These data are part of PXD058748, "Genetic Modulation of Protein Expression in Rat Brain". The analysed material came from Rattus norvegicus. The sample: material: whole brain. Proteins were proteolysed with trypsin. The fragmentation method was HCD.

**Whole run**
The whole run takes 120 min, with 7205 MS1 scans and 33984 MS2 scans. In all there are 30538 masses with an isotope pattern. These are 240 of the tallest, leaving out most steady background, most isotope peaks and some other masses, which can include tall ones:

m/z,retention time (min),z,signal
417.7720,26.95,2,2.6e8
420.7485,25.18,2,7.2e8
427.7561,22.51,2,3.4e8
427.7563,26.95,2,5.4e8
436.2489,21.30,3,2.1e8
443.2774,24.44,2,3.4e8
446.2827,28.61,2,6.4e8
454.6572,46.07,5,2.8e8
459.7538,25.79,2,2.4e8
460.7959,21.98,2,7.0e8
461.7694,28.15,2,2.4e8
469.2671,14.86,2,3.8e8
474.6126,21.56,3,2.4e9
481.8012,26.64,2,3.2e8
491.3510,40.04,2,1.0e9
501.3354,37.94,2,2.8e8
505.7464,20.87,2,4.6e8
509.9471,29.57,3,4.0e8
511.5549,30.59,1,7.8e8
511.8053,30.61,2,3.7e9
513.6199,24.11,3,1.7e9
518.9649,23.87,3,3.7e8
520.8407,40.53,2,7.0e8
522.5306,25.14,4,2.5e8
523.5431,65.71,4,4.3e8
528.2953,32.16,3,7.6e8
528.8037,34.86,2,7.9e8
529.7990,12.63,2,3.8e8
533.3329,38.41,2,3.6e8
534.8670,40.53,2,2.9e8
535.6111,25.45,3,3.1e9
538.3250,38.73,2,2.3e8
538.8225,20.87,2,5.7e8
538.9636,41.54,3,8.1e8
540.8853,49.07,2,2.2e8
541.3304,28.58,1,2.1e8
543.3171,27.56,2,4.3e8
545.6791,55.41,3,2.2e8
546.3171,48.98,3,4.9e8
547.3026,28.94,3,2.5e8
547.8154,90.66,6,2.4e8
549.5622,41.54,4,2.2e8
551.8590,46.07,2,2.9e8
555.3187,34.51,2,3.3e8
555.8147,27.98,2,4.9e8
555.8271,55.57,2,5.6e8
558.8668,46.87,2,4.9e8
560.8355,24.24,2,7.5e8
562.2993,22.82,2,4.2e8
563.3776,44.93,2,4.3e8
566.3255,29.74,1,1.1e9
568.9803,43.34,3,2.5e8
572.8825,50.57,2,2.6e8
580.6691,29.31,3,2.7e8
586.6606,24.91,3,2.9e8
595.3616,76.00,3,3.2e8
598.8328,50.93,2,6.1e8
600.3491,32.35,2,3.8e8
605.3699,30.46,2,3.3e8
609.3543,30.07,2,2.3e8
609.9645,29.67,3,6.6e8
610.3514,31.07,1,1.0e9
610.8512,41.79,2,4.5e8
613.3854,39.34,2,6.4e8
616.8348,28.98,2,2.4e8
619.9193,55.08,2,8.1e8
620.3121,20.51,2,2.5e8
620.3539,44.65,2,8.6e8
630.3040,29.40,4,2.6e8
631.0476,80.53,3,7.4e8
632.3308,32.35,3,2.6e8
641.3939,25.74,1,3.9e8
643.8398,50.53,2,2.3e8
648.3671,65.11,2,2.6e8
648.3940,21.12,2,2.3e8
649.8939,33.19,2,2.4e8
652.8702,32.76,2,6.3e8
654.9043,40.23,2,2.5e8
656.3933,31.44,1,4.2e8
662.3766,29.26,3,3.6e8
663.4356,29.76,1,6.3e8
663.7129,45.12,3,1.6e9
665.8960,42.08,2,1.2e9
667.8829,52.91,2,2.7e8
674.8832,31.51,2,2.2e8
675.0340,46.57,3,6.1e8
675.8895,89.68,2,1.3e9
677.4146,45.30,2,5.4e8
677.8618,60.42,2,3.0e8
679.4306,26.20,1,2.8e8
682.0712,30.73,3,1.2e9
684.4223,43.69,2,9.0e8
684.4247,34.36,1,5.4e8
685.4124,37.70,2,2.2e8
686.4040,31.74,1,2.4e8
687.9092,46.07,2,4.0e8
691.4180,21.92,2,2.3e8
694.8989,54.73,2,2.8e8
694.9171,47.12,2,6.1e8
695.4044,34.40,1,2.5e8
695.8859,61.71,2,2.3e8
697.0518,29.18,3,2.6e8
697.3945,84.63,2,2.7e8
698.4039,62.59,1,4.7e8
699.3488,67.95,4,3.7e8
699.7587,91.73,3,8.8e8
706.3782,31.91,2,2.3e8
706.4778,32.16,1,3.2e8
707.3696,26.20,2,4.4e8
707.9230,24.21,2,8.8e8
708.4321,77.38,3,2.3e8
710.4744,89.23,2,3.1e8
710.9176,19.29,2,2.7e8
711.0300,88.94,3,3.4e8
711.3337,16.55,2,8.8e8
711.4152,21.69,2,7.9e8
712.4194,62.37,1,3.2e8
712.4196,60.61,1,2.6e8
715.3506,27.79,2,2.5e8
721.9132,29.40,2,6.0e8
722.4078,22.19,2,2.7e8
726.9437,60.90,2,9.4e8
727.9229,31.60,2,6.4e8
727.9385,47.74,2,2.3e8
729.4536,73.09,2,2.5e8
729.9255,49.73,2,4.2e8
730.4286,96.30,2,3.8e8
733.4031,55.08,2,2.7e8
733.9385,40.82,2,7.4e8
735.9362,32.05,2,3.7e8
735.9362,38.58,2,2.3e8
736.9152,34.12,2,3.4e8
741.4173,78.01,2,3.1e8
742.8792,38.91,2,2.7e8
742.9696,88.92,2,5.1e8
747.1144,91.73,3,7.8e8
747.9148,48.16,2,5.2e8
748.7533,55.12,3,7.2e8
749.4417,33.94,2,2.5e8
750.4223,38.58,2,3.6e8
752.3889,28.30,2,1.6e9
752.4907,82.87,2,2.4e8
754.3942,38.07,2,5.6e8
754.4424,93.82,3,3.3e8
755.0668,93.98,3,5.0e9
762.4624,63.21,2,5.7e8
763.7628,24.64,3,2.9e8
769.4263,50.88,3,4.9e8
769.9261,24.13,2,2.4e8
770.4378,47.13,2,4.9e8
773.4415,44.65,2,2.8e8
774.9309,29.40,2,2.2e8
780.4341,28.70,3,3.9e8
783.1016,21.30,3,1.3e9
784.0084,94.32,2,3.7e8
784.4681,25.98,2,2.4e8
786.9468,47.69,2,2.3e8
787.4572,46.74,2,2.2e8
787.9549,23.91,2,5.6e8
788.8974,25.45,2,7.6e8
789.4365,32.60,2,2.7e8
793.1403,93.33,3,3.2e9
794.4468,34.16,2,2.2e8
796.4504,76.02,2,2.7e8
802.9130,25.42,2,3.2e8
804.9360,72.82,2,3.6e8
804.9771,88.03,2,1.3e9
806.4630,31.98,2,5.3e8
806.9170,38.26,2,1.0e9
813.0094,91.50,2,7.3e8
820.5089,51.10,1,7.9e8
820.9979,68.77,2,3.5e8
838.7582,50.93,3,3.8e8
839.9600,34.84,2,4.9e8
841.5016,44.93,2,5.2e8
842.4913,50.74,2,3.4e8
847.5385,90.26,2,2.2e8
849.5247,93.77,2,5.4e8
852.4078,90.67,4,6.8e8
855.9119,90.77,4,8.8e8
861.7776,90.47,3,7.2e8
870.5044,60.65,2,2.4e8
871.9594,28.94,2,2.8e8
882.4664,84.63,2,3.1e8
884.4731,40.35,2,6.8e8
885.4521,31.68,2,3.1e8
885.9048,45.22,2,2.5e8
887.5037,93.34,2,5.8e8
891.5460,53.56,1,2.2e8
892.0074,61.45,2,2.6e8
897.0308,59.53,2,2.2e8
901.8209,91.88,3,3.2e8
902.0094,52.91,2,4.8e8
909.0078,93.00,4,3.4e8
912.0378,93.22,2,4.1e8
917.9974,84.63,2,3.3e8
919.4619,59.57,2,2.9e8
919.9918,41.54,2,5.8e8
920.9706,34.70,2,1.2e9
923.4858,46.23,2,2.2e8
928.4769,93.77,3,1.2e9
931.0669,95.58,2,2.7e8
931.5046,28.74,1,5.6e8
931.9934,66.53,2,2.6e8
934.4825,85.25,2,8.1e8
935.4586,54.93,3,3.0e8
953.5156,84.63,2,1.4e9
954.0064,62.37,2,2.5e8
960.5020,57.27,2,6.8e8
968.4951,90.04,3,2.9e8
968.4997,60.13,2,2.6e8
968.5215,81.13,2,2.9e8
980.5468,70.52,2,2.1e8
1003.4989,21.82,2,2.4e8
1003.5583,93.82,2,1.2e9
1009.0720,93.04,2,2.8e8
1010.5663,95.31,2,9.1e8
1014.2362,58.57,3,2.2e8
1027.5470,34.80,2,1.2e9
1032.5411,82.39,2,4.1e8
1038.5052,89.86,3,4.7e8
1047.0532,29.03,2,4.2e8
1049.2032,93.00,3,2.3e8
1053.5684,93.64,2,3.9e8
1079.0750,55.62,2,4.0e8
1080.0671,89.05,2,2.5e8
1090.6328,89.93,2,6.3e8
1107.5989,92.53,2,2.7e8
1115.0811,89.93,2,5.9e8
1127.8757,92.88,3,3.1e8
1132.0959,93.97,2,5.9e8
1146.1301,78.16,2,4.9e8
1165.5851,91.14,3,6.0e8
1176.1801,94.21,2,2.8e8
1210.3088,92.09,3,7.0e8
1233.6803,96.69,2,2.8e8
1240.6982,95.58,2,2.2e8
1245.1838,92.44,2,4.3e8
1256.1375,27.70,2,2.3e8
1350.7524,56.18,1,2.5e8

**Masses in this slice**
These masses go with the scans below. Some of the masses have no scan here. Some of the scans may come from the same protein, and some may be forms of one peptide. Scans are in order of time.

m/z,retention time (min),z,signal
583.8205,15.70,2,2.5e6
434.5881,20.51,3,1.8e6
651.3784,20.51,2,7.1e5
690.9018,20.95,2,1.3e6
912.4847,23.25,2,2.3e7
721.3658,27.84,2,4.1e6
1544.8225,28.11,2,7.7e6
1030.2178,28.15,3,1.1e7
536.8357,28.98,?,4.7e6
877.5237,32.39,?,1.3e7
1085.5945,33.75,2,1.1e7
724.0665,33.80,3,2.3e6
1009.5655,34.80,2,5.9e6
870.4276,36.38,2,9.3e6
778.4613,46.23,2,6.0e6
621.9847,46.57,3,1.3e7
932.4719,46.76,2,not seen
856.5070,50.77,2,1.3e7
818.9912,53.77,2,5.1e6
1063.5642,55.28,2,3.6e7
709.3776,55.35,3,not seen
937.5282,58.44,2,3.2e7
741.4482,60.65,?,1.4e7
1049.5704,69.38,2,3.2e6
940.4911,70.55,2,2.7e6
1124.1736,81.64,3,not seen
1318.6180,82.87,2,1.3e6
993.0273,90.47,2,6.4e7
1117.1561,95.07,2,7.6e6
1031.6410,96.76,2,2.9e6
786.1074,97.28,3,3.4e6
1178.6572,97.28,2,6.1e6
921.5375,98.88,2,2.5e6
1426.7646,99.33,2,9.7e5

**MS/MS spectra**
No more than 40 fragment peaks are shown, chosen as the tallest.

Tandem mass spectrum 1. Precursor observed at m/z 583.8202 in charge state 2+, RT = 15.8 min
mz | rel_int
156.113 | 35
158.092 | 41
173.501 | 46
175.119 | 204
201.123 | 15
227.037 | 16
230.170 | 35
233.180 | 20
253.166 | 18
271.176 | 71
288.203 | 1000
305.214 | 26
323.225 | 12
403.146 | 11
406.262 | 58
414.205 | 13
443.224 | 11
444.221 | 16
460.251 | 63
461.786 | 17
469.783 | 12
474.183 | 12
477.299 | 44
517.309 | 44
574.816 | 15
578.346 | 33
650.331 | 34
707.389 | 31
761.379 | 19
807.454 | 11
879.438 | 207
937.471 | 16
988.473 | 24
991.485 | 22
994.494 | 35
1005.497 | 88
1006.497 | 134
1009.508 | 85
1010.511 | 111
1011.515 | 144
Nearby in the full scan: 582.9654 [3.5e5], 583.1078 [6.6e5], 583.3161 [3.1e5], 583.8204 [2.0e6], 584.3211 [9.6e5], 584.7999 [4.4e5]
Assignments:
- y1-NH3, 158.092
- y1, 175.119
- y2-NH3, 271.176
- y2, 288.203
- intact tag, 305.214
- int. TEGD, 403.146
- b1, 406.262
- y4-NH3, 443.224
- y4, 460.251
- b2, 477.299
- p-H2O++, 574.816
- b3, 578.346
- b4, 707.389
- y7, 761.379
- b6, 879.438
Assignment: (+304.21)-TATEGDIR - high, 99%
From: Cytospin-A (Specc1l, Q2KN99)

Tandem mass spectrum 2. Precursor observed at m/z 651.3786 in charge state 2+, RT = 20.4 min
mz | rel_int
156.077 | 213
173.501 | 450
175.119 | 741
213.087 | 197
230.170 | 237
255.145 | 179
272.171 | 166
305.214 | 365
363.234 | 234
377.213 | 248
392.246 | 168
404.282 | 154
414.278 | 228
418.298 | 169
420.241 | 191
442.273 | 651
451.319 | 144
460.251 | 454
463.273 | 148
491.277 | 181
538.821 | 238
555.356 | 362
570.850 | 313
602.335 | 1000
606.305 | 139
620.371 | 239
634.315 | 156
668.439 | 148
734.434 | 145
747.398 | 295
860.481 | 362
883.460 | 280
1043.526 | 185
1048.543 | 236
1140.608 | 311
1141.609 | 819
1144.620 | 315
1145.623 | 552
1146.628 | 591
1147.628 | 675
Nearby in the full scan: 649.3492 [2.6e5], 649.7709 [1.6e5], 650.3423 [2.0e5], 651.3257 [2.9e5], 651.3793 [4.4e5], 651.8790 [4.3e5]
Assignments:
- y1, 175.119
- intact tag, 305.214
- b4++, 363.234
- y3, 377.213
- a1, 414.278
- b1, 442.273
- b6++, 463.273
- b2, 555.356
- y6, 634.315
- b3, 668.439
- y7, 747.398
- y8, 860.481
Assignment: (+304.21)-HIIGAETTR - high, 99%
From: Sorting nexin 13 (Snx13, A0A8I6GI34)

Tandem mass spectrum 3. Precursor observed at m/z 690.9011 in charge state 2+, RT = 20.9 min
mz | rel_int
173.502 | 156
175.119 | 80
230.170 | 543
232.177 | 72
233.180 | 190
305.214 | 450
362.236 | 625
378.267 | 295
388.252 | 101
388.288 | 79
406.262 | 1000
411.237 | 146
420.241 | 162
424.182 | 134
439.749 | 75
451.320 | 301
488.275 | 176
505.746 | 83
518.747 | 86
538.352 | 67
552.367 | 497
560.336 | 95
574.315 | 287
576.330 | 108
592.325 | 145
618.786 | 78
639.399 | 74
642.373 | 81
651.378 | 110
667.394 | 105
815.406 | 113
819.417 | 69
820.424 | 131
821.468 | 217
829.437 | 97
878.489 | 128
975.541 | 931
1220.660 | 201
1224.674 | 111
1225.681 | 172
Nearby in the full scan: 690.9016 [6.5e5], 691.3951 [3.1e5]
Assignments:
- intact tag, 305.214
- a1, 378.267
- b1, 406.262
- y5++, 411.237
- int. PGPGD, 424.182
- y6++, 439.749
- y1, 451.320
- y7++, 488.275
- y2, 552.367
- b3, 560.336
- y3, 667.394
- y5, 821.468
- b6, 829.437
- y6, 878.489
- y7, 975.541
Assignment: (+304.21)-TPGPGDTK(+304.21) - fairly high, 90%
From: Vesicular membrane protein p24 (Predicted), isoform CRA_a (Nrsn1, A6KLD9)

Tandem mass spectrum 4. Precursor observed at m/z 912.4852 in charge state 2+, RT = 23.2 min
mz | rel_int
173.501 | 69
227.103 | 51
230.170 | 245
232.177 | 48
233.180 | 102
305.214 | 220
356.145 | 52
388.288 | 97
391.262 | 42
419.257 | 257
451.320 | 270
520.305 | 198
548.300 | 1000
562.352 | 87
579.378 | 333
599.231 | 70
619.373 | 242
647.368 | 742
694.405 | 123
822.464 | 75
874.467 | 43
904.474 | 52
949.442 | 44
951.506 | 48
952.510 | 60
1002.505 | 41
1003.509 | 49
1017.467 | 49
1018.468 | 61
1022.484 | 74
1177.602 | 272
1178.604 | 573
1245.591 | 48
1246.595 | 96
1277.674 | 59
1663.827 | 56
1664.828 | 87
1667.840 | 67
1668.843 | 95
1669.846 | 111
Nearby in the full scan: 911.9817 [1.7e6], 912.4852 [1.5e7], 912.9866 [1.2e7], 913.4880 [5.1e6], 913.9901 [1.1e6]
Assignments:
- int. PE, 227.103
- intact tag, 305.214
- int. PEE, 356.145
- a1, 391.262
- b1, 419.257
- y1, 451.320
- a2, 520.305
- b2, 548.300
- y2-NH3, 562.352
- y2, 579.378
- int. PEEQD, 599.231
- a3, 619.373
- b3, 647.368
- y3, 694.405
- y4, 822.464
- y5, 951.506
- b6, 1002.505
- b6 isotope, 1003.509
- y7, 1177.602
- b8, 1245.591
Assignment: (+304.21)-NEVPEEQDQK(+304.21) - high, 99%
From: LIM and calponin homology domains 1 (Limch1, A0A8I6A611)

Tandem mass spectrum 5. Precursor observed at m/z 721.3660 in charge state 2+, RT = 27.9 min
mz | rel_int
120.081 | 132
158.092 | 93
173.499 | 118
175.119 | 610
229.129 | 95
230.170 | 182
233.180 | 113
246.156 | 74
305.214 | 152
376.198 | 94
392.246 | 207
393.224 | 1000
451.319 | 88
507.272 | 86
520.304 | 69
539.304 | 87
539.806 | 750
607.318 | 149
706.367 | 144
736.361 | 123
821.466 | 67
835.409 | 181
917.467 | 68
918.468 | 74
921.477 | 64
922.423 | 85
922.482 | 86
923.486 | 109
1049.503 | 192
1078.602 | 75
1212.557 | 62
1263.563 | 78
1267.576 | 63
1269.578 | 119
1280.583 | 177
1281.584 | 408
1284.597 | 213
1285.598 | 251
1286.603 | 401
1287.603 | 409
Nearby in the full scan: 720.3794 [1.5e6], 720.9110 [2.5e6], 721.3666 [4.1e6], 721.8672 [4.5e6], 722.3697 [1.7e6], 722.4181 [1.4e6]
Assignments:
- imm. F, 120.081
- y1-NH3, 158.092
- y1, 175.119
- y2-NH3, 229.129
- y2, 246.156
- intact tag, 305.214
- y3-NH3, 376.198
- b1, 392.246
- y3, 393.224
- b2, 520.304
- y5, 607.318
- b4, 706.367
- y6, 736.361
- b5, 835.409
- y8, 922.423
- b7, 1049.503
Assignment: (+304.21)-SQGEEVDFAR - high, 99%
From: N(G),N(G)-dimethylarginine dimethylaminohydrolase 1 (Ddah1, O08557)

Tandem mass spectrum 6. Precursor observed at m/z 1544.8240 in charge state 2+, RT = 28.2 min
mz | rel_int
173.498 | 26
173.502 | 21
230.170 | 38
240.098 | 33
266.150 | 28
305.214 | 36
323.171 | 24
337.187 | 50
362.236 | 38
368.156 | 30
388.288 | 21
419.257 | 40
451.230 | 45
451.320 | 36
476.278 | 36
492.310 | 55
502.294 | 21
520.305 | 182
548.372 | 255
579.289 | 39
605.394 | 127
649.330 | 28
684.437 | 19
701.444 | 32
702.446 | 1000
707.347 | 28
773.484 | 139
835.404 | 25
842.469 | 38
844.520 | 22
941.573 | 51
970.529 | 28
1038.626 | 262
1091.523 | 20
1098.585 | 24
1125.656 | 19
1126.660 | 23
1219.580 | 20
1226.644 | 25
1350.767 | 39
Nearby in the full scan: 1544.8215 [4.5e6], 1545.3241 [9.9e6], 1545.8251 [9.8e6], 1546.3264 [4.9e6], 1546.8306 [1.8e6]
Assignments:
- int. PPA, 266.150
- intact tag, 305.214
- int. PPQ, 323.171
- int. PPAA, 337.187
- b1, 362.236
- b2, 419.257
- int. PPQQ, 451.230
- y1, 451.320
- a3, 492.310
- b3-H2O, 502.294
- b3, 520.305
- y2, 548.372
- int. PPQQQ, 579.289
- y3, 605.394
- y4-H2O, 684.437
- y4, 702.446
- int. PPQQQQ, 707.347
- y5, 773.484
- b6, 842.469
- y6, 844.520
- y7, 941.573
- b7, 970.529
- y8, 1038.626
- b8, 1098.585
- y9, 1125.656
- y9 isotope, 1126.660
- b9, 1226.644
- y12, 1350.767
Assignment: (+304.21)-GGTPPQQQQQQQQPGASPPAAPGPK(+304.21) - high, 99%
From: glutaminase (Gls, A0A0G2K1T0)

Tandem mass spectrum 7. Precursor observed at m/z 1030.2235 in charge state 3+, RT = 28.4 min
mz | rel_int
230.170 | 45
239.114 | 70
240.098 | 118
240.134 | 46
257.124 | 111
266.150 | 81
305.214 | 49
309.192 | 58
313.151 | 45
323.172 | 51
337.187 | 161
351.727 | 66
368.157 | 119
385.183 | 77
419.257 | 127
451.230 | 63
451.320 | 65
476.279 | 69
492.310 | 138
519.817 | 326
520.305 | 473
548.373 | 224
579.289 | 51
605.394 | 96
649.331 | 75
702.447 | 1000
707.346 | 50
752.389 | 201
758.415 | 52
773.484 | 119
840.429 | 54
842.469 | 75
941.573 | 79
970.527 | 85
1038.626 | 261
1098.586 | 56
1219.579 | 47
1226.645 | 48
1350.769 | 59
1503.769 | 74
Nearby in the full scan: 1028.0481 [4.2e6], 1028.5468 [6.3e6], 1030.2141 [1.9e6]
Same neutral mass as scan 6, at another charge and at about the same time. The peaks in common include that scan's y1, y2, y3, y4, y5, y7, y8 and y12.
Assignments:
- int. PAA, 240.134
- int. QQ, 257.124
- int. PPA, 266.150
- intact tag, 305.214
- int. PGAS, 313.151
- int. PPQ, 323.172
- int. PPAA, 337.187
- y4++, 351.727
- int. QQQ, 385.183
- b2, 419.257
- int. PPQQ, 451.230
- y1, 451.320
- a3, 492.310
- y8++, 519.817
- b3, 520.305
- y2, 548.373
- int. PPQQQ, 579.289
- y3, 605.394
- y4, 702.447
- int. PPQQQQ, 707.346
- y5, 773.484
- b6, 842.469
- y7, 941.573
- b7, 970.527
- y8, 1038.626
- b8, 1098.586
- b9, 1226.645
- y12, 1350.769
Assignment: (+304.21)-GGTPPQQQQQQQQPGASPPAAPGPK(+304.21) - fairly high, 90%
From: glutaminase (Gls, A0A0G2K1T0)

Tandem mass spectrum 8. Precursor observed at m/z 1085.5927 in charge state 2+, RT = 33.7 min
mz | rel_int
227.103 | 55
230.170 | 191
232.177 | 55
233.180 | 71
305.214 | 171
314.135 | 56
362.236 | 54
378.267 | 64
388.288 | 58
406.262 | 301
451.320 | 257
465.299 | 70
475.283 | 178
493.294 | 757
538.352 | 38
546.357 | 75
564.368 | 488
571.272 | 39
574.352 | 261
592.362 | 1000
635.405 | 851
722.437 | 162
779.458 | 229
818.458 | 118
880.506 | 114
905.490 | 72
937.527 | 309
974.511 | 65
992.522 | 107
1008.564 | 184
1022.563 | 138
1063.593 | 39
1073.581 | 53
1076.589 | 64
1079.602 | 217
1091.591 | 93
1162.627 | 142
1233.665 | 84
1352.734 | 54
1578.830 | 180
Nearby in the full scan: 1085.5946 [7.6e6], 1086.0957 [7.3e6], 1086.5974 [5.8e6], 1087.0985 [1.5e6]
Assignments:
- int. PE, 227.103
- intact tag, 305.214
- int. PES, 314.135
- a1, 378.267
- b1, 406.262
- y1, 451.320
- a2, 465.299
- b2-H2O, 475.283
- b2, 493.294
- y2, 538.352
- a3, 564.368
- int. PESSVA, 571.272
- b3-H2O, 574.352
- b3, 592.362
- y3, 635.405
- y4, 722.437
- y5, 779.458
- b5, 818.458
- y6, 880.506
- b6, 905.490
- y7, 937.527
- b7-H2O, 974.511
- b7, 992.522
- y8, 1008.564
- a8, 1063.593
- b8-H2O, 1073.581
- p-H2O++, 1076.589
- y9, 1079.602
- b8, 1091.591
- b9, 1162.627
- b10, 1233.665
- y12, 1352.734
- y14, 1578.830
Assignment: (+304.21)-TSVPESSVAAGTGSPSK(+304.21) - high, 99%
From: LIM and calponin homology domains 1 (Limch1, A0A8I6A611)

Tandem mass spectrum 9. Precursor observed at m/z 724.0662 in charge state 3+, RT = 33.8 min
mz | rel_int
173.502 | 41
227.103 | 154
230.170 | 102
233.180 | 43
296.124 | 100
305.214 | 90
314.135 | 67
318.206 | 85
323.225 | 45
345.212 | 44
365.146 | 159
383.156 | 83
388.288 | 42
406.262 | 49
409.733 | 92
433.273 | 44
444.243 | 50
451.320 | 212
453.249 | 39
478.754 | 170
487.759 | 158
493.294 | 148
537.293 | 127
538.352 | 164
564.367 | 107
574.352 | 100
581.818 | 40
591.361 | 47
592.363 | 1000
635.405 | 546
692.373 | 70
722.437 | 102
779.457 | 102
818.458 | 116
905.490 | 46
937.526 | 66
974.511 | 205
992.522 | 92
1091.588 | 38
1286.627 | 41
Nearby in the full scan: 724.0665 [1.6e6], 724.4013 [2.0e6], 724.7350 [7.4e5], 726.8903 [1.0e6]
Same neutral mass as scan 8, at another charge and at about the same time. Shared peaks include scan 8's b7, b8, y1, y2, y3, y4, y5 and y7.
Assignments:
- int. PE, 227.103
- int. PES-H2O, 296.124
- intact tag, 305.214
- int. PES, 314.135
- y3++, 318.206
- b1, 406.262
- y1, 451.320
- b2, 493.294
- y2, 538.352
- a3, 564.367
- b3-H2O, 574.352
- b3, 592.363
- y3, 635.405
- y4, 722.437
- y5, 779.457
- b5, 818.458
- b6, 905.490
- y7, 937.526
- b7-H2O, 974.511
- b7, 992.522
- b8, 1091.588
Assignment: (+304.21)-TSVPESSVAAGTGSPSK(+304.21) - high, 99%
From: LIM and calponin homology domains 1 (Limch1, A0A8I6A611)

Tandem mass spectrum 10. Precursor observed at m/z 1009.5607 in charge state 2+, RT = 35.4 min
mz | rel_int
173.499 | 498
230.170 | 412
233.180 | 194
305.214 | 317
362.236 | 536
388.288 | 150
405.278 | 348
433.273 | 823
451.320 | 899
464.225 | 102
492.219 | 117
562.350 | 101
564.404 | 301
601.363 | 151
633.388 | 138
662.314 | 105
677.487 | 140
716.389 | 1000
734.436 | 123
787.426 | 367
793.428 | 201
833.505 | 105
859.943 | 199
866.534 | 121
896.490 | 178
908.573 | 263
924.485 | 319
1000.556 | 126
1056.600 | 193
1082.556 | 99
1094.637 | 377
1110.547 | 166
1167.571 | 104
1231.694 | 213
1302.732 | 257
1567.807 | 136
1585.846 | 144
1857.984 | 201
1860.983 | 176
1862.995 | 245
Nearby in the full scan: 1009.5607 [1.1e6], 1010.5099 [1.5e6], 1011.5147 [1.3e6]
Assignments:
- intact tag, 305.214
- b1, 362.236
- a2, 405.278
- b2, 433.273
- y1, 451.320
- int. PADAH, 492.219
- y2, 564.404
- b4, 601.363
- b12-H2O++, 662.314
- y3, 677.487
- b5, 716.389
- b6, 787.426
- y13++, 793.428
- a7, 896.490
- y6, 908.573
- b7, 924.485
- p-H2O++, 1000.556
- a9, 1082.556
- y8, 1094.637
- b9, 1110.547
- b10, 1167.571
- y9, 1231.694
- y10, 1302.732
- b14, 1567.807
- y13, 1585.846
Assignment: (+304.21)-GAPADAHGEGSSLLK(+304.21) - high, 99%
From: Oxidation resistance protein 1 (Oxr1, Q4V8B0)

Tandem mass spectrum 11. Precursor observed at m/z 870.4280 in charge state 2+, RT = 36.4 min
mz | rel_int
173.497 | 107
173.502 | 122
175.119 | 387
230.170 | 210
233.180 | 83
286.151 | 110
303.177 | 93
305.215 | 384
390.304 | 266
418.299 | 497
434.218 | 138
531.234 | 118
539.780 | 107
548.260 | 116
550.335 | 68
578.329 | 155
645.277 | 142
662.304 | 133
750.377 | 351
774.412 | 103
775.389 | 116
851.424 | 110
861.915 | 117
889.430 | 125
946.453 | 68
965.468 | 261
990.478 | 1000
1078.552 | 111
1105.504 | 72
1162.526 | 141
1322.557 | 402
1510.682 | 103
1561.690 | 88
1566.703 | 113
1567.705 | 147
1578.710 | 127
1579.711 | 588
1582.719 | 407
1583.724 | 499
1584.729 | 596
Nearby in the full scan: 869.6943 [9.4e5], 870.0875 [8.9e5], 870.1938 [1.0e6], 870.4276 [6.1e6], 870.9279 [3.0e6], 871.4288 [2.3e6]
Assignments:
- y1, 175.119
- y2-NH3, 286.151
- y2, 303.177
- intact tag, 305.215
- a1, 390.304
- b1, 418.299
- y3, 434.218
- y4-NH3, 531.234
- y4, 548.260
- a2, 550.335
- b2, 578.329
- y5-NH3, 645.277
- y5, 662.304
- b4, 750.377
- y6, 775.389
- b5, 851.424
- p-NH3++, 861.915
- y7, 889.430
- b6, 965.468
- y8, 990.478
- b7, 1078.552
- y9, 1105.504
- y10, 1162.526
- y11, 1322.557
Assignment: (+304.21)-LC(+57.02)GDTNLNNMQR - high, 99%
From: Importin 5 (Ipo5, A0ABK0LAL4)

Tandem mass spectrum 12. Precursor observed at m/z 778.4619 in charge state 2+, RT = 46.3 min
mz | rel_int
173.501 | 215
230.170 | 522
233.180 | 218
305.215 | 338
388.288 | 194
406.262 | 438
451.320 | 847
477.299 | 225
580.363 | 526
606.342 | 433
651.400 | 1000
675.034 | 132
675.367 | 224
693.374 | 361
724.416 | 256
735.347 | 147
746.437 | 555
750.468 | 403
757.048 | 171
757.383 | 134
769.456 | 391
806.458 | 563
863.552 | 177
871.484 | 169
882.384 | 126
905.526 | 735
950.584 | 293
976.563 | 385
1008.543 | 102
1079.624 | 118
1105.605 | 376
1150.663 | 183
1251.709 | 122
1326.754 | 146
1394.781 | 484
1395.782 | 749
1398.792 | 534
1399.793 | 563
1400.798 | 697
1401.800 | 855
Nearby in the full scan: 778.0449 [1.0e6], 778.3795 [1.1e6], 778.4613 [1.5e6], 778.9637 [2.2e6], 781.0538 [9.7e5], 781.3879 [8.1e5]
Assignments:
- intact tag, 305.215
- b1, 406.262
- y1, 451.320
- b2, 477.299
- y2, 580.363
- y3, 651.400
- y4, 750.468
- p-H2O++, 769.456
- b5, 806.458
- b6, 905.526
- b7, 976.563
- y7, 1079.624
- b8, 1105.605
- y8, 1150.663
Assignment: (+304.21)-TALDTVAEK(+304.21) - low, 50% / (+304.21)-TALDTVEAK(+304.21) - very low, 20% / something unlisted - very low, 30%

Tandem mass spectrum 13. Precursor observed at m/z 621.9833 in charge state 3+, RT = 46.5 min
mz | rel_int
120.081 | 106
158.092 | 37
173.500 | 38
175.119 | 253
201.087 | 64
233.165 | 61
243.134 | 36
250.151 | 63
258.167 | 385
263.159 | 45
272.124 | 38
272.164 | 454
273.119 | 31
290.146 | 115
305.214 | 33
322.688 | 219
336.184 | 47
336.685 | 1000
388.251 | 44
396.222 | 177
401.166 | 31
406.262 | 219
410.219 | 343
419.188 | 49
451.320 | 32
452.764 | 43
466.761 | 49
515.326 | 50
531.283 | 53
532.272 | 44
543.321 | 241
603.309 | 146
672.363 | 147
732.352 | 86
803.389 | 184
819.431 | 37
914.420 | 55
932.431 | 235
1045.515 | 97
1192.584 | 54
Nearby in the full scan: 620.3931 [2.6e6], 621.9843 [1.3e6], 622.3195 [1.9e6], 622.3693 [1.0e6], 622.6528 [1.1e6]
Assignments:
- imm. F, 120.081
- y1-NH3, 158.092
- y1, 175.119
- int. EA, 201.087
- int. IE, 243.134
- b2-H2O++, 263.159
- int. AEA, 272.124
- b2++, 272.164
- y2-NH3, 273.119
- y2, 290.146
- intact tag, 305.214
- b3++, 336.685
- int. EAEA, 401.166
- b1, 406.262
- b4++, 410.219
- y3, 419.188
- b5++, 466.761
- a2, 515.326
- b6++, 531.283
- y4, 532.272
- b2, 543.321
- y5, 603.309
- b3, 672.363
- y6, 732.352
- y7, 803.389
- b4, 819.431
- y8-H2O, 914.420
- y8, 932.431
- y9, 1045.515
- y10, 1192.584
Assignment: (+304.21)-THEFIEAEAIEDR - high, 99%
From: SAFB-like transcription modulator (Sltm, A0A0G2K904)

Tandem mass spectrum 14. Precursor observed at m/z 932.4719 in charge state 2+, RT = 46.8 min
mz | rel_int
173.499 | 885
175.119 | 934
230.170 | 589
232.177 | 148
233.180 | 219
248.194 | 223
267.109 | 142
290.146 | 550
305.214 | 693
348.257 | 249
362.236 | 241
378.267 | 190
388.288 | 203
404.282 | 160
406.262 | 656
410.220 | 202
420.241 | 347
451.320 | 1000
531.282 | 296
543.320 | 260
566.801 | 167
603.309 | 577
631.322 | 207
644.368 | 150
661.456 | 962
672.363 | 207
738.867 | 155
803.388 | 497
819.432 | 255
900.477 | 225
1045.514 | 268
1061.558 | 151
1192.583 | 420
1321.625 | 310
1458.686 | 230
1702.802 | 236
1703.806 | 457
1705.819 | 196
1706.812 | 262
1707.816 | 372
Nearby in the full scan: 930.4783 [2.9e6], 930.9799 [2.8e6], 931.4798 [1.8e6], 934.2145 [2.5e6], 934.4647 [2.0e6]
Same neutral mass as scan 13, in a different charge state and at about the same time. Shared peaks include that scan's b4, b6++, y1, y2, y5, y7, y9 and y10.
Assignments:
- y1, 175.119
- int. HE, 267.109
- y2, 290.146
- intact tag, 305.214
- a1, 378.267
- b1, 406.262
- b6++, 531.282
- b2, 543.320
- b7++, 566.801
- y5, 603.309
- b8++, 631.322
- a3, 644.368
- b3, 672.363
- y7, 803.388
- b4, 819.432
- y9, 1045.514
- b6, 1061.558
- y10, 1192.583
- y11, 1321.625
- y12, 1458.686
Assignment: (+304.21)-THEFIEAEAIEDR - high, 99%
From: SAFB-like transcription modulator (Sltm, A0A0G2K904)

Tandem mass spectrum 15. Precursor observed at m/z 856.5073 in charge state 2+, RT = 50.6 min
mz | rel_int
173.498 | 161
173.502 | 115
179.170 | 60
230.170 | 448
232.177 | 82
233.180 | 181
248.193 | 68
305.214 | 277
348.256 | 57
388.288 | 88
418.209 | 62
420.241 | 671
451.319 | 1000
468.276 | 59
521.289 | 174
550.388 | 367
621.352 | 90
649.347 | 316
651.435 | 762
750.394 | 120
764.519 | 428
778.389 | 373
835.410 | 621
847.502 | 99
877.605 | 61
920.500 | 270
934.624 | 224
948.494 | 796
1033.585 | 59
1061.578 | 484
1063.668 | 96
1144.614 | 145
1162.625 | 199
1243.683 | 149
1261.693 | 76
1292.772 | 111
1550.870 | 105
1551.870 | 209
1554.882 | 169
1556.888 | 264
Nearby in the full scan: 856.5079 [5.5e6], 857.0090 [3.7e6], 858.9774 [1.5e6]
Assignments:
- intact tag, 305.214
- b1, 420.241
- y1, 451.319
- b2, 521.289
- y2, 550.388
- a3, 621.352
- b3, 649.347
- y3, 651.435
- a4, 750.394
- y4, 764.519
- b4, 778.389
- b5, 835.410
- p-H2O++, 847.502
- y5, 877.605
- a6, 920.500
- y6, 934.624
- b6, 948.494
- a7, 1033.585
- b7, 1061.578
- y7, 1063.668
- b8-H2O, 1144.614
- b8, 1162.625
- b9-H2O, 1243.683
- b9, 1261.693
- y9, 1292.772
Assignment: (+304.21)-DTQEGIITVK(+304.21) - high, 99%
From: Cadherin 10 (Cdh10, F1LR98)

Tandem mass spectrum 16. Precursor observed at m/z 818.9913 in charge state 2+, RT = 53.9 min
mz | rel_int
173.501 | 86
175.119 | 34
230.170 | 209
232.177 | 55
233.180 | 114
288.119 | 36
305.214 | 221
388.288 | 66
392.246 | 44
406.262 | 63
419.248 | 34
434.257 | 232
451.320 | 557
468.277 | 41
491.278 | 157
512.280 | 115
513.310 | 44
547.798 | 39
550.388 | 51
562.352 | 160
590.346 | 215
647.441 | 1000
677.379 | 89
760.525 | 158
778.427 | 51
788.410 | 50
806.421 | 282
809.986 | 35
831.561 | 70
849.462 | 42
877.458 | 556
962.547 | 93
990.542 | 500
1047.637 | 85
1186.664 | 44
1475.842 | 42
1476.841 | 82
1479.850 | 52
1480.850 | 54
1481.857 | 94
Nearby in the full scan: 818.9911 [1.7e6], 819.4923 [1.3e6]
Assignments:
- int. SEA, 288.119
- intact tag, 305.214
- a1, 406.262
- b1, 434.257
- y1, 451.320
- b2, 491.278
- y2, 550.388
- a3, 562.352
- b3, 590.346
- y3, 647.441
- b4, 677.379
- y4, 760.525
- a5, 778.427
- b5-H2O, 788.410
- b5, 806.421
- p-H2O++, 809.986
- y5, 831.561
- a6, 849.462
- b6, 877.458
- a7, 962.547
- b7, 990.542
- y7, 1047.637
- b9, 1186.664
Assignment: (+304.21)-EGVSEALPVK(+304.21) - high, 99%
From: RCR-type E3 ubiquitin transferase (Mycbp2, A0A8I6A2N3)

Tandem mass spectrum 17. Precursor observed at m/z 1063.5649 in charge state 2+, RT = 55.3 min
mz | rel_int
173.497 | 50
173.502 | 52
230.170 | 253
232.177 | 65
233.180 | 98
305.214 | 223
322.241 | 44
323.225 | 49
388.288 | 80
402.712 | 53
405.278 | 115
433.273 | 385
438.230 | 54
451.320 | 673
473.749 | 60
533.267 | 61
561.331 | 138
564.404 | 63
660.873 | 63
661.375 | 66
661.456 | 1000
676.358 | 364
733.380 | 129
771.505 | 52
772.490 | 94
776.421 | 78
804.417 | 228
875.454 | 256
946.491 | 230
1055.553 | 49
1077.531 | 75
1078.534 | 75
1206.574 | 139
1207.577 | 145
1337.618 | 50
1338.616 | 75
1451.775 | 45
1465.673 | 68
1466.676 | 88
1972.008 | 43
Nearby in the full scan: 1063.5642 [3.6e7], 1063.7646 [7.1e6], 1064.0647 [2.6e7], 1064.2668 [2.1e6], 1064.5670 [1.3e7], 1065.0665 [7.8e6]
Assignments:
- intact tag, 305.214
- a1, 405.278
- b1, 433.273
- y1, 451.320
- b2, 561.331
- y2, 564.404
- y3, 661.456
- b3, 676.358
- b4, 733.380
- y4-H2O, 771.505
- y4-NH3, 772.490
- a5, 776.421
- b5, 804.417
- b6, 875.454
- b7, 946.491
- b8, 1077.531
- b8 isotope, 1078.534
- b9, 1206.574
- b9 isotope, 1207.577
- b10, 1337.618
- b10 isotope, 1338.616
- b11, 1465.673
- b11 isotope, 1466.676
Assignment: (+304.21)-QQDGAAAMEMQPLK(+304.21) - high, 99%
From: Plasma membrane calcium-transporting ATPase 2 (Atp2b2, P11506)

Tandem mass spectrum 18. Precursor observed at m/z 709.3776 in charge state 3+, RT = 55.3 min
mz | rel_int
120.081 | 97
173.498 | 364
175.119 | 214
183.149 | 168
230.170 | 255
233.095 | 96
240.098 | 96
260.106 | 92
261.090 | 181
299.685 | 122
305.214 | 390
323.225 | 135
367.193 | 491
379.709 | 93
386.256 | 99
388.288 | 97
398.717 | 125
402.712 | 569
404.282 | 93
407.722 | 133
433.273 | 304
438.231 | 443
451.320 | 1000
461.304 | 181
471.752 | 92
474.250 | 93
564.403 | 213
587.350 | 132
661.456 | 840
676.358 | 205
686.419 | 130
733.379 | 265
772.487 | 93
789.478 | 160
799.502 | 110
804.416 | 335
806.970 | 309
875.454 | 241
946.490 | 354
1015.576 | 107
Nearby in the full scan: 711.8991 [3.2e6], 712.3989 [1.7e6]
The same neutral mass as scan 17, at another charge and at about the same time. Recurring here: scan 17's b3, b4, b5, b6, b7, y1, y2 and y3.
Assignments:
- int. ME-CO, 233.095
- int. MQ, 260.106
- int. ME, 261.090
- intact tag, 305.214
- b1, 433.273
- y1, 451.320
- y2, 564.403
- y3, 661.456
- b3, 676.358
- b4, 733.379
- y4-NH3, 772.487
- b5, 804.416
- b6, 875.454
- b7, 946.490
Assignment: (+304.21)-QQDGAAAMEMQPLK(+304.21) - high, 99%
From: Plasma membrane calcium-transporting ATPase 2 (Atp2b2, P11506)

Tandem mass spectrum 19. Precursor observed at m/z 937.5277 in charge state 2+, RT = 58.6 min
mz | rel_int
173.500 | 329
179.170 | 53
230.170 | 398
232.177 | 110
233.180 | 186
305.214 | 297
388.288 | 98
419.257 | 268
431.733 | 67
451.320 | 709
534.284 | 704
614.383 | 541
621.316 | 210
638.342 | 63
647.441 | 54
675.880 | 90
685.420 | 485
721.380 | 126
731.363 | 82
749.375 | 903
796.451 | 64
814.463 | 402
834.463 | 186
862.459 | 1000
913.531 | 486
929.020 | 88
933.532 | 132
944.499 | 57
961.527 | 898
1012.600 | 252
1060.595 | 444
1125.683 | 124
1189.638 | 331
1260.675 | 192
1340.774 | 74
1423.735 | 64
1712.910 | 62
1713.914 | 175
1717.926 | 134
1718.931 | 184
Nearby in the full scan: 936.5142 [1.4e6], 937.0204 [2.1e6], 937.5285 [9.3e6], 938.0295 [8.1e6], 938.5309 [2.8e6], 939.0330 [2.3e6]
Assignments:
- intact tag, 305.214
- b1, 419.257
- y1, 451.320
- b2, 534.284
- y2, 614.383
- b3, 621.316
- y3, 685.420
- a4, 721.380
- b4-H2O, 731.363
- b4, 749.375
- y4-H2O, 796.451
- y4, 814.463
- a5, 834.463
- b5, 862.459
- y5, 913.531
- p-NH3++, 929.020
- a6, 933.532
- b6-NH3, 944.499
- b6, 961.527
- y6, 1012.600
- b7, 1060.595
- y7, 1125.683
- b8, 1189.638
- b9, 1260.675
- y9, 1340.774
- b10, 1423.735
Assignment: (+304.21)-NDSQLVVEAYK(+304.21) - high, 99%
From: Formin-binding protein 1 (Fnbp1, Q8R511)

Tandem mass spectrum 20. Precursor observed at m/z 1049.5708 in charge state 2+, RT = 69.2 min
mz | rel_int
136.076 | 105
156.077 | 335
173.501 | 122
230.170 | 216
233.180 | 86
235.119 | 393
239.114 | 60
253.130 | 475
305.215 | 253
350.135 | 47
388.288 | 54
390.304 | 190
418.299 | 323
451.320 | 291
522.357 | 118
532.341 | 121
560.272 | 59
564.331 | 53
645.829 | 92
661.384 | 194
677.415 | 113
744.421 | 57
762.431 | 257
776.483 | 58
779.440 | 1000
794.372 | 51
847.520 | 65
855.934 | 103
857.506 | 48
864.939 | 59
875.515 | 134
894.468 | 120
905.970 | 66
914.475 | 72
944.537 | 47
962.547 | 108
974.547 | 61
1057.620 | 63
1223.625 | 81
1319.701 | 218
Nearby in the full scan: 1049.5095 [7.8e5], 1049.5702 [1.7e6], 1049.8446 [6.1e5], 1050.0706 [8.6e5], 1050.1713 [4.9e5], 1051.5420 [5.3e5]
Assignments:
- intact tag, 305.215
- a1, 390.304
- b1, 418.299
- y1, 451.320
- y2, 522.357
- b2, 532.341
- b3, 661.384
- b4-H2O, 744.421
- b4, 762.431
- y4, 779.440
- a5, 847.520
- b5-H2O, 857.506
- b5, 875.515
- y5, 894.468
- b6-H2O, 944.537
- b6, 962.547
- b7-H2O, 1057.620
- y8, 1223.625
- b9, 1319.701
Assignment: (+304.21)-INETISLEDPC(+57.02)AK(+304.21) - high, 99%
From: a variant or close relative of Importin 5 (Ipo5, A0ABK0LAL4)

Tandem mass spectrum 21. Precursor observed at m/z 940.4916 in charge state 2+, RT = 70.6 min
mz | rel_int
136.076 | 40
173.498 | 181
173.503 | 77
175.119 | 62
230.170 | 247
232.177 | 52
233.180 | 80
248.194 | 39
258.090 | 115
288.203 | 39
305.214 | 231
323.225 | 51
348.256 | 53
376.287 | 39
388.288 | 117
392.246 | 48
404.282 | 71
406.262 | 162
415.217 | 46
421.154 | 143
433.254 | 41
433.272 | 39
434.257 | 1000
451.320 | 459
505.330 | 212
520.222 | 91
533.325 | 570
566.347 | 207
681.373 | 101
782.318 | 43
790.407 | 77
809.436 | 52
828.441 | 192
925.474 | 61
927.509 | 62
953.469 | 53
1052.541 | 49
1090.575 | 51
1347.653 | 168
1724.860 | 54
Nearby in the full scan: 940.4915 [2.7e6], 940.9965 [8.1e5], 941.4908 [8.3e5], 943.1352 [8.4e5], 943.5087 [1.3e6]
Assignments:
- imm. Y, 136.076
- int. PC(+57.02), 258.090
- intact tag, 305.214
- a1, 406.262
- int. PC(+57.02)Y, 421.154
- b1, 434.257
- y1, 451.320
- a2, 505.330
- int. VPC(+57.02)Y, 520.222
- b2, 533.325
- y2, 566.347
- y3, 681.373
- int. PC(+57.02)YVFD, 782.318
- b4, 790.407
- y4, 828.441
- a5, 925.474
- y5, 927.509
- b5, 953.469
- b6, 1052.541
- y6, 1090.575
- y8, 1347.653
Assignment: (+304.21)-EVPC(+57.02)YVFDDK(+304.21) - high, 99%
From: Cation-independent mannose-6-phosphate receptor (Igf2r, G3V824)

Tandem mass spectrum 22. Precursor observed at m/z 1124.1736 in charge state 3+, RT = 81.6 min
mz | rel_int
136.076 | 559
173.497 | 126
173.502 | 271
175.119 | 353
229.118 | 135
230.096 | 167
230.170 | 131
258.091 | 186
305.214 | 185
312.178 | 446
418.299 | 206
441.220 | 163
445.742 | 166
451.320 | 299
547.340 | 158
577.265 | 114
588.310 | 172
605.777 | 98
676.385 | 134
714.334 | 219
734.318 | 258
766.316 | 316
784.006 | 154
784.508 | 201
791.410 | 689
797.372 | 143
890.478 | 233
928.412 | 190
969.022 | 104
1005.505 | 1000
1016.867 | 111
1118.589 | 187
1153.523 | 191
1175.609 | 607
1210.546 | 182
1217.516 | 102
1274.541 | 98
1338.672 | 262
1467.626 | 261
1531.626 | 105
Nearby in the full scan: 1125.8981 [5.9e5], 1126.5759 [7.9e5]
Assignments:
- imm. Y, 136.076
- y1, 175.119
- int. DL, 229.118
- int. PC(+57.02)-CO, 230.096
- int. PC(+57.02), 258.091
- intact tag, 305.214
- y2, 312.178
- b1, 418.299
- y3, 441.220
- b2, 547.340
- b3, 676.385
- y5, 714.334
- y12-CH4SO++, 734.318
- y12++, 766.316
- b4, 791.410
- y6-CH4SO, 797.372
- b5, 890.478
- y7-CH4SO, 928.412
- b6, 1005.505
- b7, 1118.589
- y9-CH4SO, 1153.523
- b8, 1175.609
- y10-CH4SO, 1210.546
- y9, 1217.516
- y10, 1274.541
- b9, 1338.672
- y12-CH4SO, 1467.626
- y12, 1531.626
Assignment: (+304.21)-LEEDVDLGYVEDGTPC(+57.02)GPQMM(+15.99)C(+57.02)LEHR - low, 50% / (+304.21)-LEEDVDLGYVEDGTPC(+57.02)GPQM(+15.99)MC(+57.02)LEHR - low, 50%
From: ADAM metallopeptidase domain 22 (Adam22, A0A8I5Y6E8)

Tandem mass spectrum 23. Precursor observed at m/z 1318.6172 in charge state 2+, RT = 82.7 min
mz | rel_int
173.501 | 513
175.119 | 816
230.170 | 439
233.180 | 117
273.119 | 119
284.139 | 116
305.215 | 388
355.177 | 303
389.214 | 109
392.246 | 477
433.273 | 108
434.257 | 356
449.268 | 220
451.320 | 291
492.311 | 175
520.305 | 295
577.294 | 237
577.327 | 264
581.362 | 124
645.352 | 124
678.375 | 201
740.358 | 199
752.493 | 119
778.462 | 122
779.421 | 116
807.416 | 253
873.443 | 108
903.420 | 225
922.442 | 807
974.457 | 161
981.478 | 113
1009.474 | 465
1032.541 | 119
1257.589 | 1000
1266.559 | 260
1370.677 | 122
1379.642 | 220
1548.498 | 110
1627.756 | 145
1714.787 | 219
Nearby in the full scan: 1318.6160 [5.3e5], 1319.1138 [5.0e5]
Assignments:
- y1, 175.119
- y2-NH3, 273.119
- int. PW, 284.139
- intact tag, 305.215
- int. PWA, 355.177
- y3, 389.214
- b1, 392.246
- b2, 449.268
- a3, 492.311
- b3, 520.305
- y5, 577.294
- b4, 577.327
- b5, 678.375
- y6, 740.358
- a6, 779.421
- b6, 807.416
- y7, 903.420
- b7, 922.442
- y8, 974.457
- a8, 981.478
- b8, 1009.474
- y10, 1257.589
- b10, 1266.559
- y11, 1370.677
- b11, 1379.642
- y13, 1627.756
- y14, 1714.787
Assignment: (+304.21)-SGAGTEDSPC(+57.02)IPWAYYSTVDR - high, 99%
From: Ceruloplasmin (Cp, P13635)

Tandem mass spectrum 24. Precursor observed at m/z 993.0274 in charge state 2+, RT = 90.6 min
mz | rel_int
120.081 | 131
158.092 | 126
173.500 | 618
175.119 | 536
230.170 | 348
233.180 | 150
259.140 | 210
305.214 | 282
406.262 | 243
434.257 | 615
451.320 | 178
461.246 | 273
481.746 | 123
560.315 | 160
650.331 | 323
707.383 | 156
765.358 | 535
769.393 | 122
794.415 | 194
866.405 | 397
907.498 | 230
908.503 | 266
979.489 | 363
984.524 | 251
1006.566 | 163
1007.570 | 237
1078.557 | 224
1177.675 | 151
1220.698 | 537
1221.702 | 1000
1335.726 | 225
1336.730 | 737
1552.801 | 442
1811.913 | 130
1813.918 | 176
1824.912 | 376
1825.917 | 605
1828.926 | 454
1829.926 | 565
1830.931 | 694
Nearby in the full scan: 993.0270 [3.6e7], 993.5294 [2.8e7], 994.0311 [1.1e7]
Assignments:
- imm. F, 120.081
- y1-NH3, 158.092
- y1, 175.119
- y2-NH3, 259.140
- intact tag, 305.214
- a1, 406.262
- b1, 434.257
- y4, 461.246
- y5, 560.315
- b3, 650.331
- y6, 707.383
- b4, 765.358
- y7, 794.415
- b5, 866.405
- y8, 907.498
- y8 isotope, 908.503
- b6, 979.489
- p-NH3++, 984.524
- y9, 1006.566
- b7, 1078.557
- y11, 1220.698
- y12, 1335.726
Assignment: (+304.21)-ETDDTLVLSFVGQTR - high, 99%
From: DNA damage-binding protein 1 (Ddb1, Q9ESW0)

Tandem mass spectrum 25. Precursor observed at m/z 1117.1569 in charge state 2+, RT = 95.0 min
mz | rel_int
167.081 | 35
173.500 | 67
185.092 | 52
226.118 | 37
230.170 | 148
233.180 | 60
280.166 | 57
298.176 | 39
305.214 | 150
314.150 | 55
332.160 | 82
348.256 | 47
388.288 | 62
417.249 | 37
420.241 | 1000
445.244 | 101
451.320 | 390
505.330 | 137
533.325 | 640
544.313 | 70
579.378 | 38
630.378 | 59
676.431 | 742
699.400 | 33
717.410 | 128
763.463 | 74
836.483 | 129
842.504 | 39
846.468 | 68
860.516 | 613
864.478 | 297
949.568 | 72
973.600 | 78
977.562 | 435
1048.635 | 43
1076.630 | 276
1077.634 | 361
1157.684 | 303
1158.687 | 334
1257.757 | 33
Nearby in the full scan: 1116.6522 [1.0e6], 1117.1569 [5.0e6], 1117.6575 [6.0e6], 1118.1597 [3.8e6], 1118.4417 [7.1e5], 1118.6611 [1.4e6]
Assignments:
- int. PS-H2O, 167.081
- int. PS, 185.092
- int. PQ, 226.118
- int. LPS-H2O, 280.166
- int. LPS, 298.176
- intact tag, 305.214
- int. PSF-H2O, 314.150
- int. PSF, 332.160
- b1, 420.241
- int. LPSF, 445.244
- y1, 451.320
- a2, 505.330
- b2, 533.325
- int. PSFLV, 544.313
- y2, 579.378
- b3, 630.378
- y3, 676.431
- b4-H2O, 699.400
- b4, 717.410
- y4, 763.463
- a5, 836.483
- y5-H2O, 842.504
- b5-H2O, 846.468
- y5, 860.516
- b5, 864.478
- a6, 949.568
- y6, 973.600
- b6, 977.562
- a7, 1048.635
- b7, 1076.630
- b7 isotope, 1077.634
- y8, 1157.684
- y8 isotope, 1158.687
Assignment: (+304.21)-DLPSFLVPSLPSPQK(+304.21) - high, 99%
From: Capping protein inhibiting regulator of actin dynamics (Cracd, A0ABK0LCY4)

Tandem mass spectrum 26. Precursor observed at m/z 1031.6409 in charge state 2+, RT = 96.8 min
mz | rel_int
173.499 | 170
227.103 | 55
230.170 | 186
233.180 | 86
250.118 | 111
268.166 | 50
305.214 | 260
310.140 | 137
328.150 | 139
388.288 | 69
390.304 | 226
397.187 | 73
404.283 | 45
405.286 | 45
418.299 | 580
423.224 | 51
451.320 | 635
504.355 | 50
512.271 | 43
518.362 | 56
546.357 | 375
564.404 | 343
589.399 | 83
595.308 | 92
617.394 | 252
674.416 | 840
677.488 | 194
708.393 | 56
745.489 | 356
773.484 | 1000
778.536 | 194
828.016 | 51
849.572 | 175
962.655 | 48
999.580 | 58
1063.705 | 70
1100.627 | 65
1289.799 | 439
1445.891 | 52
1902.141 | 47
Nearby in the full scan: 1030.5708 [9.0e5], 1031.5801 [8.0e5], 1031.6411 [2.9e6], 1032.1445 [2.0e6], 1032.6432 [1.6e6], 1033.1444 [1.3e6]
Assignments:
- int. PE, 227.103
- intact tag, 305.214
- int. PET-H2O, 310.140
- int. PET, 328.150
- a1, 390.304
- b1, 418.299
- y1, 451.320
- int. PETIA, 512.271
- a2, 518.362
- b2, 546.357
- y2, 564.404
- a3, 589.399
- b3, 617.394
- b4, 674.416
- y3, 677.488
- a5, 745.489
- b5, 773.484
- y4, 778.536
- y5, 849.572
- y6, 962.655
- b7, 999.580
- y7, 1063.705
- b8, 1100.627
- y9, 1289.799
- y11, 1445.891
Assignment: (+304.21)-LQAGVPETIATLLK(+304.21) - high, 99%
From: Phospholipid-transporting ATPase (Atp8a2, A0A8I5ZQP3)

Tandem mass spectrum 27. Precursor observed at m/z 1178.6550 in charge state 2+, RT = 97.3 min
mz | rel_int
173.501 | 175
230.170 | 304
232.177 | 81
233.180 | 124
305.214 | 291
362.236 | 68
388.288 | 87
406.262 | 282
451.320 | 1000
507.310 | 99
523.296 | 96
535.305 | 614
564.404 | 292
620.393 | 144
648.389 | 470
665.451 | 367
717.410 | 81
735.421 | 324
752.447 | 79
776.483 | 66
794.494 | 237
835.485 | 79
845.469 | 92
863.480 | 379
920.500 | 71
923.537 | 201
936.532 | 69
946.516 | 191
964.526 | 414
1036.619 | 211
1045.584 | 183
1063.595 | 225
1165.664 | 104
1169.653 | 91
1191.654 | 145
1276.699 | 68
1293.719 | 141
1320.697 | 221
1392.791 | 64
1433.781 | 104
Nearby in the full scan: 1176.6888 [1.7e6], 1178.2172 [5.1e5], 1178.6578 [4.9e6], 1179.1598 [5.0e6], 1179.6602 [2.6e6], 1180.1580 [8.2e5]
Assignments:
- intact tag, 305.214
- b1, 406.262
- y1, 451.320
- a2, 507.310
- b2, 535.305
- y2, 564.404
- a3, 620.393
- b3, 648.389
- y3, 665.451
- b4-H2O, 717.410
- b4, 735.421
- y4-H2O, 776.483
- y4, 794.494
- a5, 835.485
- b5-H2O, 845.469
- b5, 863.480
- y5, 923.537
- a6, 936.532
- b6-H2O, 946.516
- b6, 964.526
- y6, 1036.619
- b7-H2O, 1045.584
- b7, 1063.595
- y7, 1165.664
- p-H2O++, 1169.653
- b8, 1191.654
- y8-NH3, 1276.699
- y8, 1293.719
- b9, 1320.697
- y9, 1392.791
- b10, 1433.781
Assignment: (+304.21)-TELSQTVQELEETLK(+304.21) - high, 99%
From: Homer protein homolog 1 (Homer1, Q9Z214)

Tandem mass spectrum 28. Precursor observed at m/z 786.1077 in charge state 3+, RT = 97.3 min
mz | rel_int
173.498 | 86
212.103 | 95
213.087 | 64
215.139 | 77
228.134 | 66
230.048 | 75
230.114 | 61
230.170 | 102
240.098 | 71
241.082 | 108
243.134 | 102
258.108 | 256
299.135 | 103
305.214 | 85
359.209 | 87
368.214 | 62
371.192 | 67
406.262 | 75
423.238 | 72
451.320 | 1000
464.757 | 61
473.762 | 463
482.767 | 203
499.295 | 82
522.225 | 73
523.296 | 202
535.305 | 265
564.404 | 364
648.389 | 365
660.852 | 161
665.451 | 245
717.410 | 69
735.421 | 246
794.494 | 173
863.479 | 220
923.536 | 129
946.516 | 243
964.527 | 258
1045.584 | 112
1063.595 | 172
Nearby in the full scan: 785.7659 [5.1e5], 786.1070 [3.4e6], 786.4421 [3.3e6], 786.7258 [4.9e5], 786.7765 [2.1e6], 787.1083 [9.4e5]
Same neutral mass as scan 27, in a different charge state and at about the same time. Shared peaks include scan 27's b5, b6, b7, y1, y2, y3, y4 and y5.
Assignments:
- int. QT-H2O, 212.103
- int. TL, 215.139
- int. VQ, 228.134
- int. QT, 230.114
- int. QE-H2O, 240.098
- int. EL, 243.134
- int. QE, 258.108
- intact tag, 305.214
- int. QEL, 371.192
- b1, 406.262
- y1, 451.320
- b2, 535.305
- y2, 564.404
- b3, 648.389
- y3, 665.451
- b4-H2O, 717.410
- b4, 735.421
- y4, 794.494
- b5, 863.479
- y5, 923.536
- b6-H2O, 946.516
- b6, 964.527
- b7-H2O, 1045.584
- b7, 1063.595
Assignment: (+304.21)-TELSQTVQELEETLK(+304.21) - high, 99%
From: Homer protein homolog 1 (Homer1, Q9Z214)

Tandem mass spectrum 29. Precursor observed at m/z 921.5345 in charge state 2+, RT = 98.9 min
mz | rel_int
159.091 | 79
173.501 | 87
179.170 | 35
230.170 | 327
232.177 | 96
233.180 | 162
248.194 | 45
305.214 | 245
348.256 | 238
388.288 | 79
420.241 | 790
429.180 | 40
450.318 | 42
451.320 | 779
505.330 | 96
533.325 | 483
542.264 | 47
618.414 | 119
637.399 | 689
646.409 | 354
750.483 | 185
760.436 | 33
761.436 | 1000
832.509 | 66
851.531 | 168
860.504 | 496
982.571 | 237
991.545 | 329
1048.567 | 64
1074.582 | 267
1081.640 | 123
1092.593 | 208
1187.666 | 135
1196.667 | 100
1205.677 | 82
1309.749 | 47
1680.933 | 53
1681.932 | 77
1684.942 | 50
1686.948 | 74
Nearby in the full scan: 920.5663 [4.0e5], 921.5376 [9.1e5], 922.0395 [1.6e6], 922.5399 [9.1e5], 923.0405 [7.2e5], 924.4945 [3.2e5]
Assignments:
- imm. W, 159.091
- intact tag, 305.214
- b1, 420.241
- y1, 451.320
- a2, 505.330
- b2, 533.325
- a3, 618.414
- y2, 637.399
- b3, 646.409
- y3, 750.483
- b4, 761.436
- a5, 832.509
- y4, 851.531
- b5, 860.504
- y5, 982.571
- b6, 991.545
- b7-H2O, 1074.582
- y6, 1081.640
- b7, 1092.593
- b8-H2O, 1187.666
- y7, 1196.667
- b8, 1205.677
- y8, 1309.749
Assignment: (+304.21)-DLIDVMTLWK(+304.21) - high, 99%
From: F-box only protein 6 (Fbxo6, Q923V4)

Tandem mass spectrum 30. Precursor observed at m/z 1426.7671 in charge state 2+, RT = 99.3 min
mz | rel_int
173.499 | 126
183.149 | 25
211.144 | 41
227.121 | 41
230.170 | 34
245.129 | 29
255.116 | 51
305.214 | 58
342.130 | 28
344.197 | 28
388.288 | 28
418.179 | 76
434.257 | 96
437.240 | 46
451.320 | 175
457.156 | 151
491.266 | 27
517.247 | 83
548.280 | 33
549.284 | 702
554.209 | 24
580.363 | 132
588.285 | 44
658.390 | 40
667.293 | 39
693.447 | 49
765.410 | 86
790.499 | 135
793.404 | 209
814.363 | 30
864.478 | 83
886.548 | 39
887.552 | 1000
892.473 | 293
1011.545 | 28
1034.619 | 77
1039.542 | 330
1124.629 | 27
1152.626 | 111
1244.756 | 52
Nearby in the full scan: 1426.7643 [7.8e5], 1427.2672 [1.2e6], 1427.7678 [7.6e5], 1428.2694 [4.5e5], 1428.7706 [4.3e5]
Assignments:
- int. IP-CO, 183.149
- int. IP, 211.144
- int. PF, 245.129
- intact tag, 305.214
- int. PED, 342.130
- int. PFV, 344.197
- b1, 434.257
- int. PPIE, 437.240
- y1, 451.320
- int. PEDD, 457.156
- int. PFVF, 491.266
- b2, 549.284
- int. PEDDP, 554.209
- y2, 580.363
- int. PEDDPL, 667.293
- y3, 693.447
- a4, 765.410
- y4, 790.499
- b4, 793.404
- a5, 864.478
- y5, 887.552
- b5, 892.473
- a6, 1011.545
- y6, 1034.619
- b6, 1039.542
- a7, 1124.629
- b7, 1152.626
- y8, 1244.756
Assignment: (+304.21)-EDPFVFIPEDDPLFPPIEK(+304.21) - high, 99%
From: tRNA (cytosine(34)-C(5))-methyltransferase (Nsun2, D4A3S8)

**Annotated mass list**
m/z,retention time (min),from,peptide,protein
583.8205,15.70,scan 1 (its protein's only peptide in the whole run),(+304.21)-TATEGDIR,Specc1l (rests on one peptide)
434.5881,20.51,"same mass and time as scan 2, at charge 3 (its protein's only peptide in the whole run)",(+304.21)-HIIGAETTR,Snx13 (rests on one peptide)
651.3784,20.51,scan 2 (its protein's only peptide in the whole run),(+304.21)-HIIGAETTR,Snx13 (rests on one peptide)
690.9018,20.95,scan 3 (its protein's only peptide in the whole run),(+304.21)-TPGPGDTK(+304.21),Nrsn1 (rests on one peptide)
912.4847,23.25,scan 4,(+304.21)-NEVPEEQDQK(+304.21),Limch1
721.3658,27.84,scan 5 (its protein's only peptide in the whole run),(+304.21)-SQGEEVDFAR,Ddah1 (rests on one peptide)
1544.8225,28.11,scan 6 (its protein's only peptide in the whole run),(+304.21)-GGTPPQQQQQQQQPGASPPAAPGPK(+304.21),Gls (rests on one peptide)
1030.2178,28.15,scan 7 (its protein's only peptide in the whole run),(+304.21)-GGTPPQQQQQQQQPGASPPAAPGPK(+304.21),Gls (rests on one peptide)
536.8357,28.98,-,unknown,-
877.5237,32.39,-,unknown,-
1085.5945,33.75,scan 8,(+304.21)-TSVPESSVAAGTGSPSK(+304.21),Limch1
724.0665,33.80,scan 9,(+304.21)-TSVPESSVAAGTGSPSK(+304.21),Limch1
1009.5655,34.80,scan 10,(+304.21)-GAPADAHGEGSSLLK(+304.21),Oxr1
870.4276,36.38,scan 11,(+304.21)-LC(+57.02)GDTNLNNMQR,Ipo5
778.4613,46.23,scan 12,(+304.21)-TALDTVAEK(+304.21) (uncertain),-
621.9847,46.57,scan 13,(+304.21)-THEFIEAEAIEDR,Sltm
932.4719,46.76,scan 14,(+304.21)-THEFIEAEAIEDR,Sltm
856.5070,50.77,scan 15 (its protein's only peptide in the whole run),(+304.21)-DTQEGIITVK(+304.21),Cdh10 (rests on one peptide)
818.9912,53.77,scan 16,(+304.21)-EGVSEALPVK(+304.21),Mycbp2
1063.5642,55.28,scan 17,(+304.21)-QQDGAAAMEMQPLK(+304.21),Atp2b2
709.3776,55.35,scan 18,(+304.21)-QQDGAAAMEMQPLK(+304.21),Atp2b2
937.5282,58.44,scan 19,(+304.21)-NDSQLVVEAYK(+304.21),Fnbp1
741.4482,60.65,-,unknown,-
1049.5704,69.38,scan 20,(+304.21)-INETISLEDPC(+57.02)AK(+304.21),a variant or close relative of Ipo5
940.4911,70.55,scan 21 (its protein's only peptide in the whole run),(+304.21)-EVPC(+57.02)YVFDDK(+304.21),Igf2r (rests on one peptide)
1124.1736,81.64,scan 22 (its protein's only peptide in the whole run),(+304.21)-LEEDVDLGYVEDGTPC(+57.02)GPQMM(+15.99)C(+57.02)LEHR (site uncertain),Adam22 (rests on one peptide)
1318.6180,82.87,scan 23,(+304.21)-SGAGTEDSPC(+57.02)IPWAYYSTVDR,Cp
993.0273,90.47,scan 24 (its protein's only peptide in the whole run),(+304.21)-ETDDTLVLSFVGQTR,Ddb1 (rests on one peptide)
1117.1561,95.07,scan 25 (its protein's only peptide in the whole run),(+304.21)-DLPSFLVPSLPSPQK(+304.21),Cracd (rests on one peptide)
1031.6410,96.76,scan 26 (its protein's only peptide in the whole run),(+304.21)-LQAGVPETIATLLK(+304.21),Atp8a2 (rests on one peptide)
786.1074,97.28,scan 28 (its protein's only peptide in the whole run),(+304.21)-TELSQTVQELEETLK(+304.21),Homer1 (rests on one peptide)
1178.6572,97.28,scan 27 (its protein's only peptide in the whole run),(+304.21)-TELSQTVQELEETLK(+304.21),Homer1 (rests on one peptide)
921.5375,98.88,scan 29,(+304.21)-DLIDVMTLWK(+304.21),Fbxo6
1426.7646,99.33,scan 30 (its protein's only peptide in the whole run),(+304.21)-EDPFVFIPEDDPLFPPIEK(+304.21),Nsun2 (rests on one peptide)

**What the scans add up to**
- Scans 4, 8 and 9: 2 peptides of LIM and calponin homology domains 1 (Limch1, A0A8I6A611). These scans cover residues 960-976 and 1138-1147 of its 1538 residues.
- Scans 11 and 20: 2 peptides of Importin 5 (Ipo5, A0ABK0LAL4) or of its close relatives.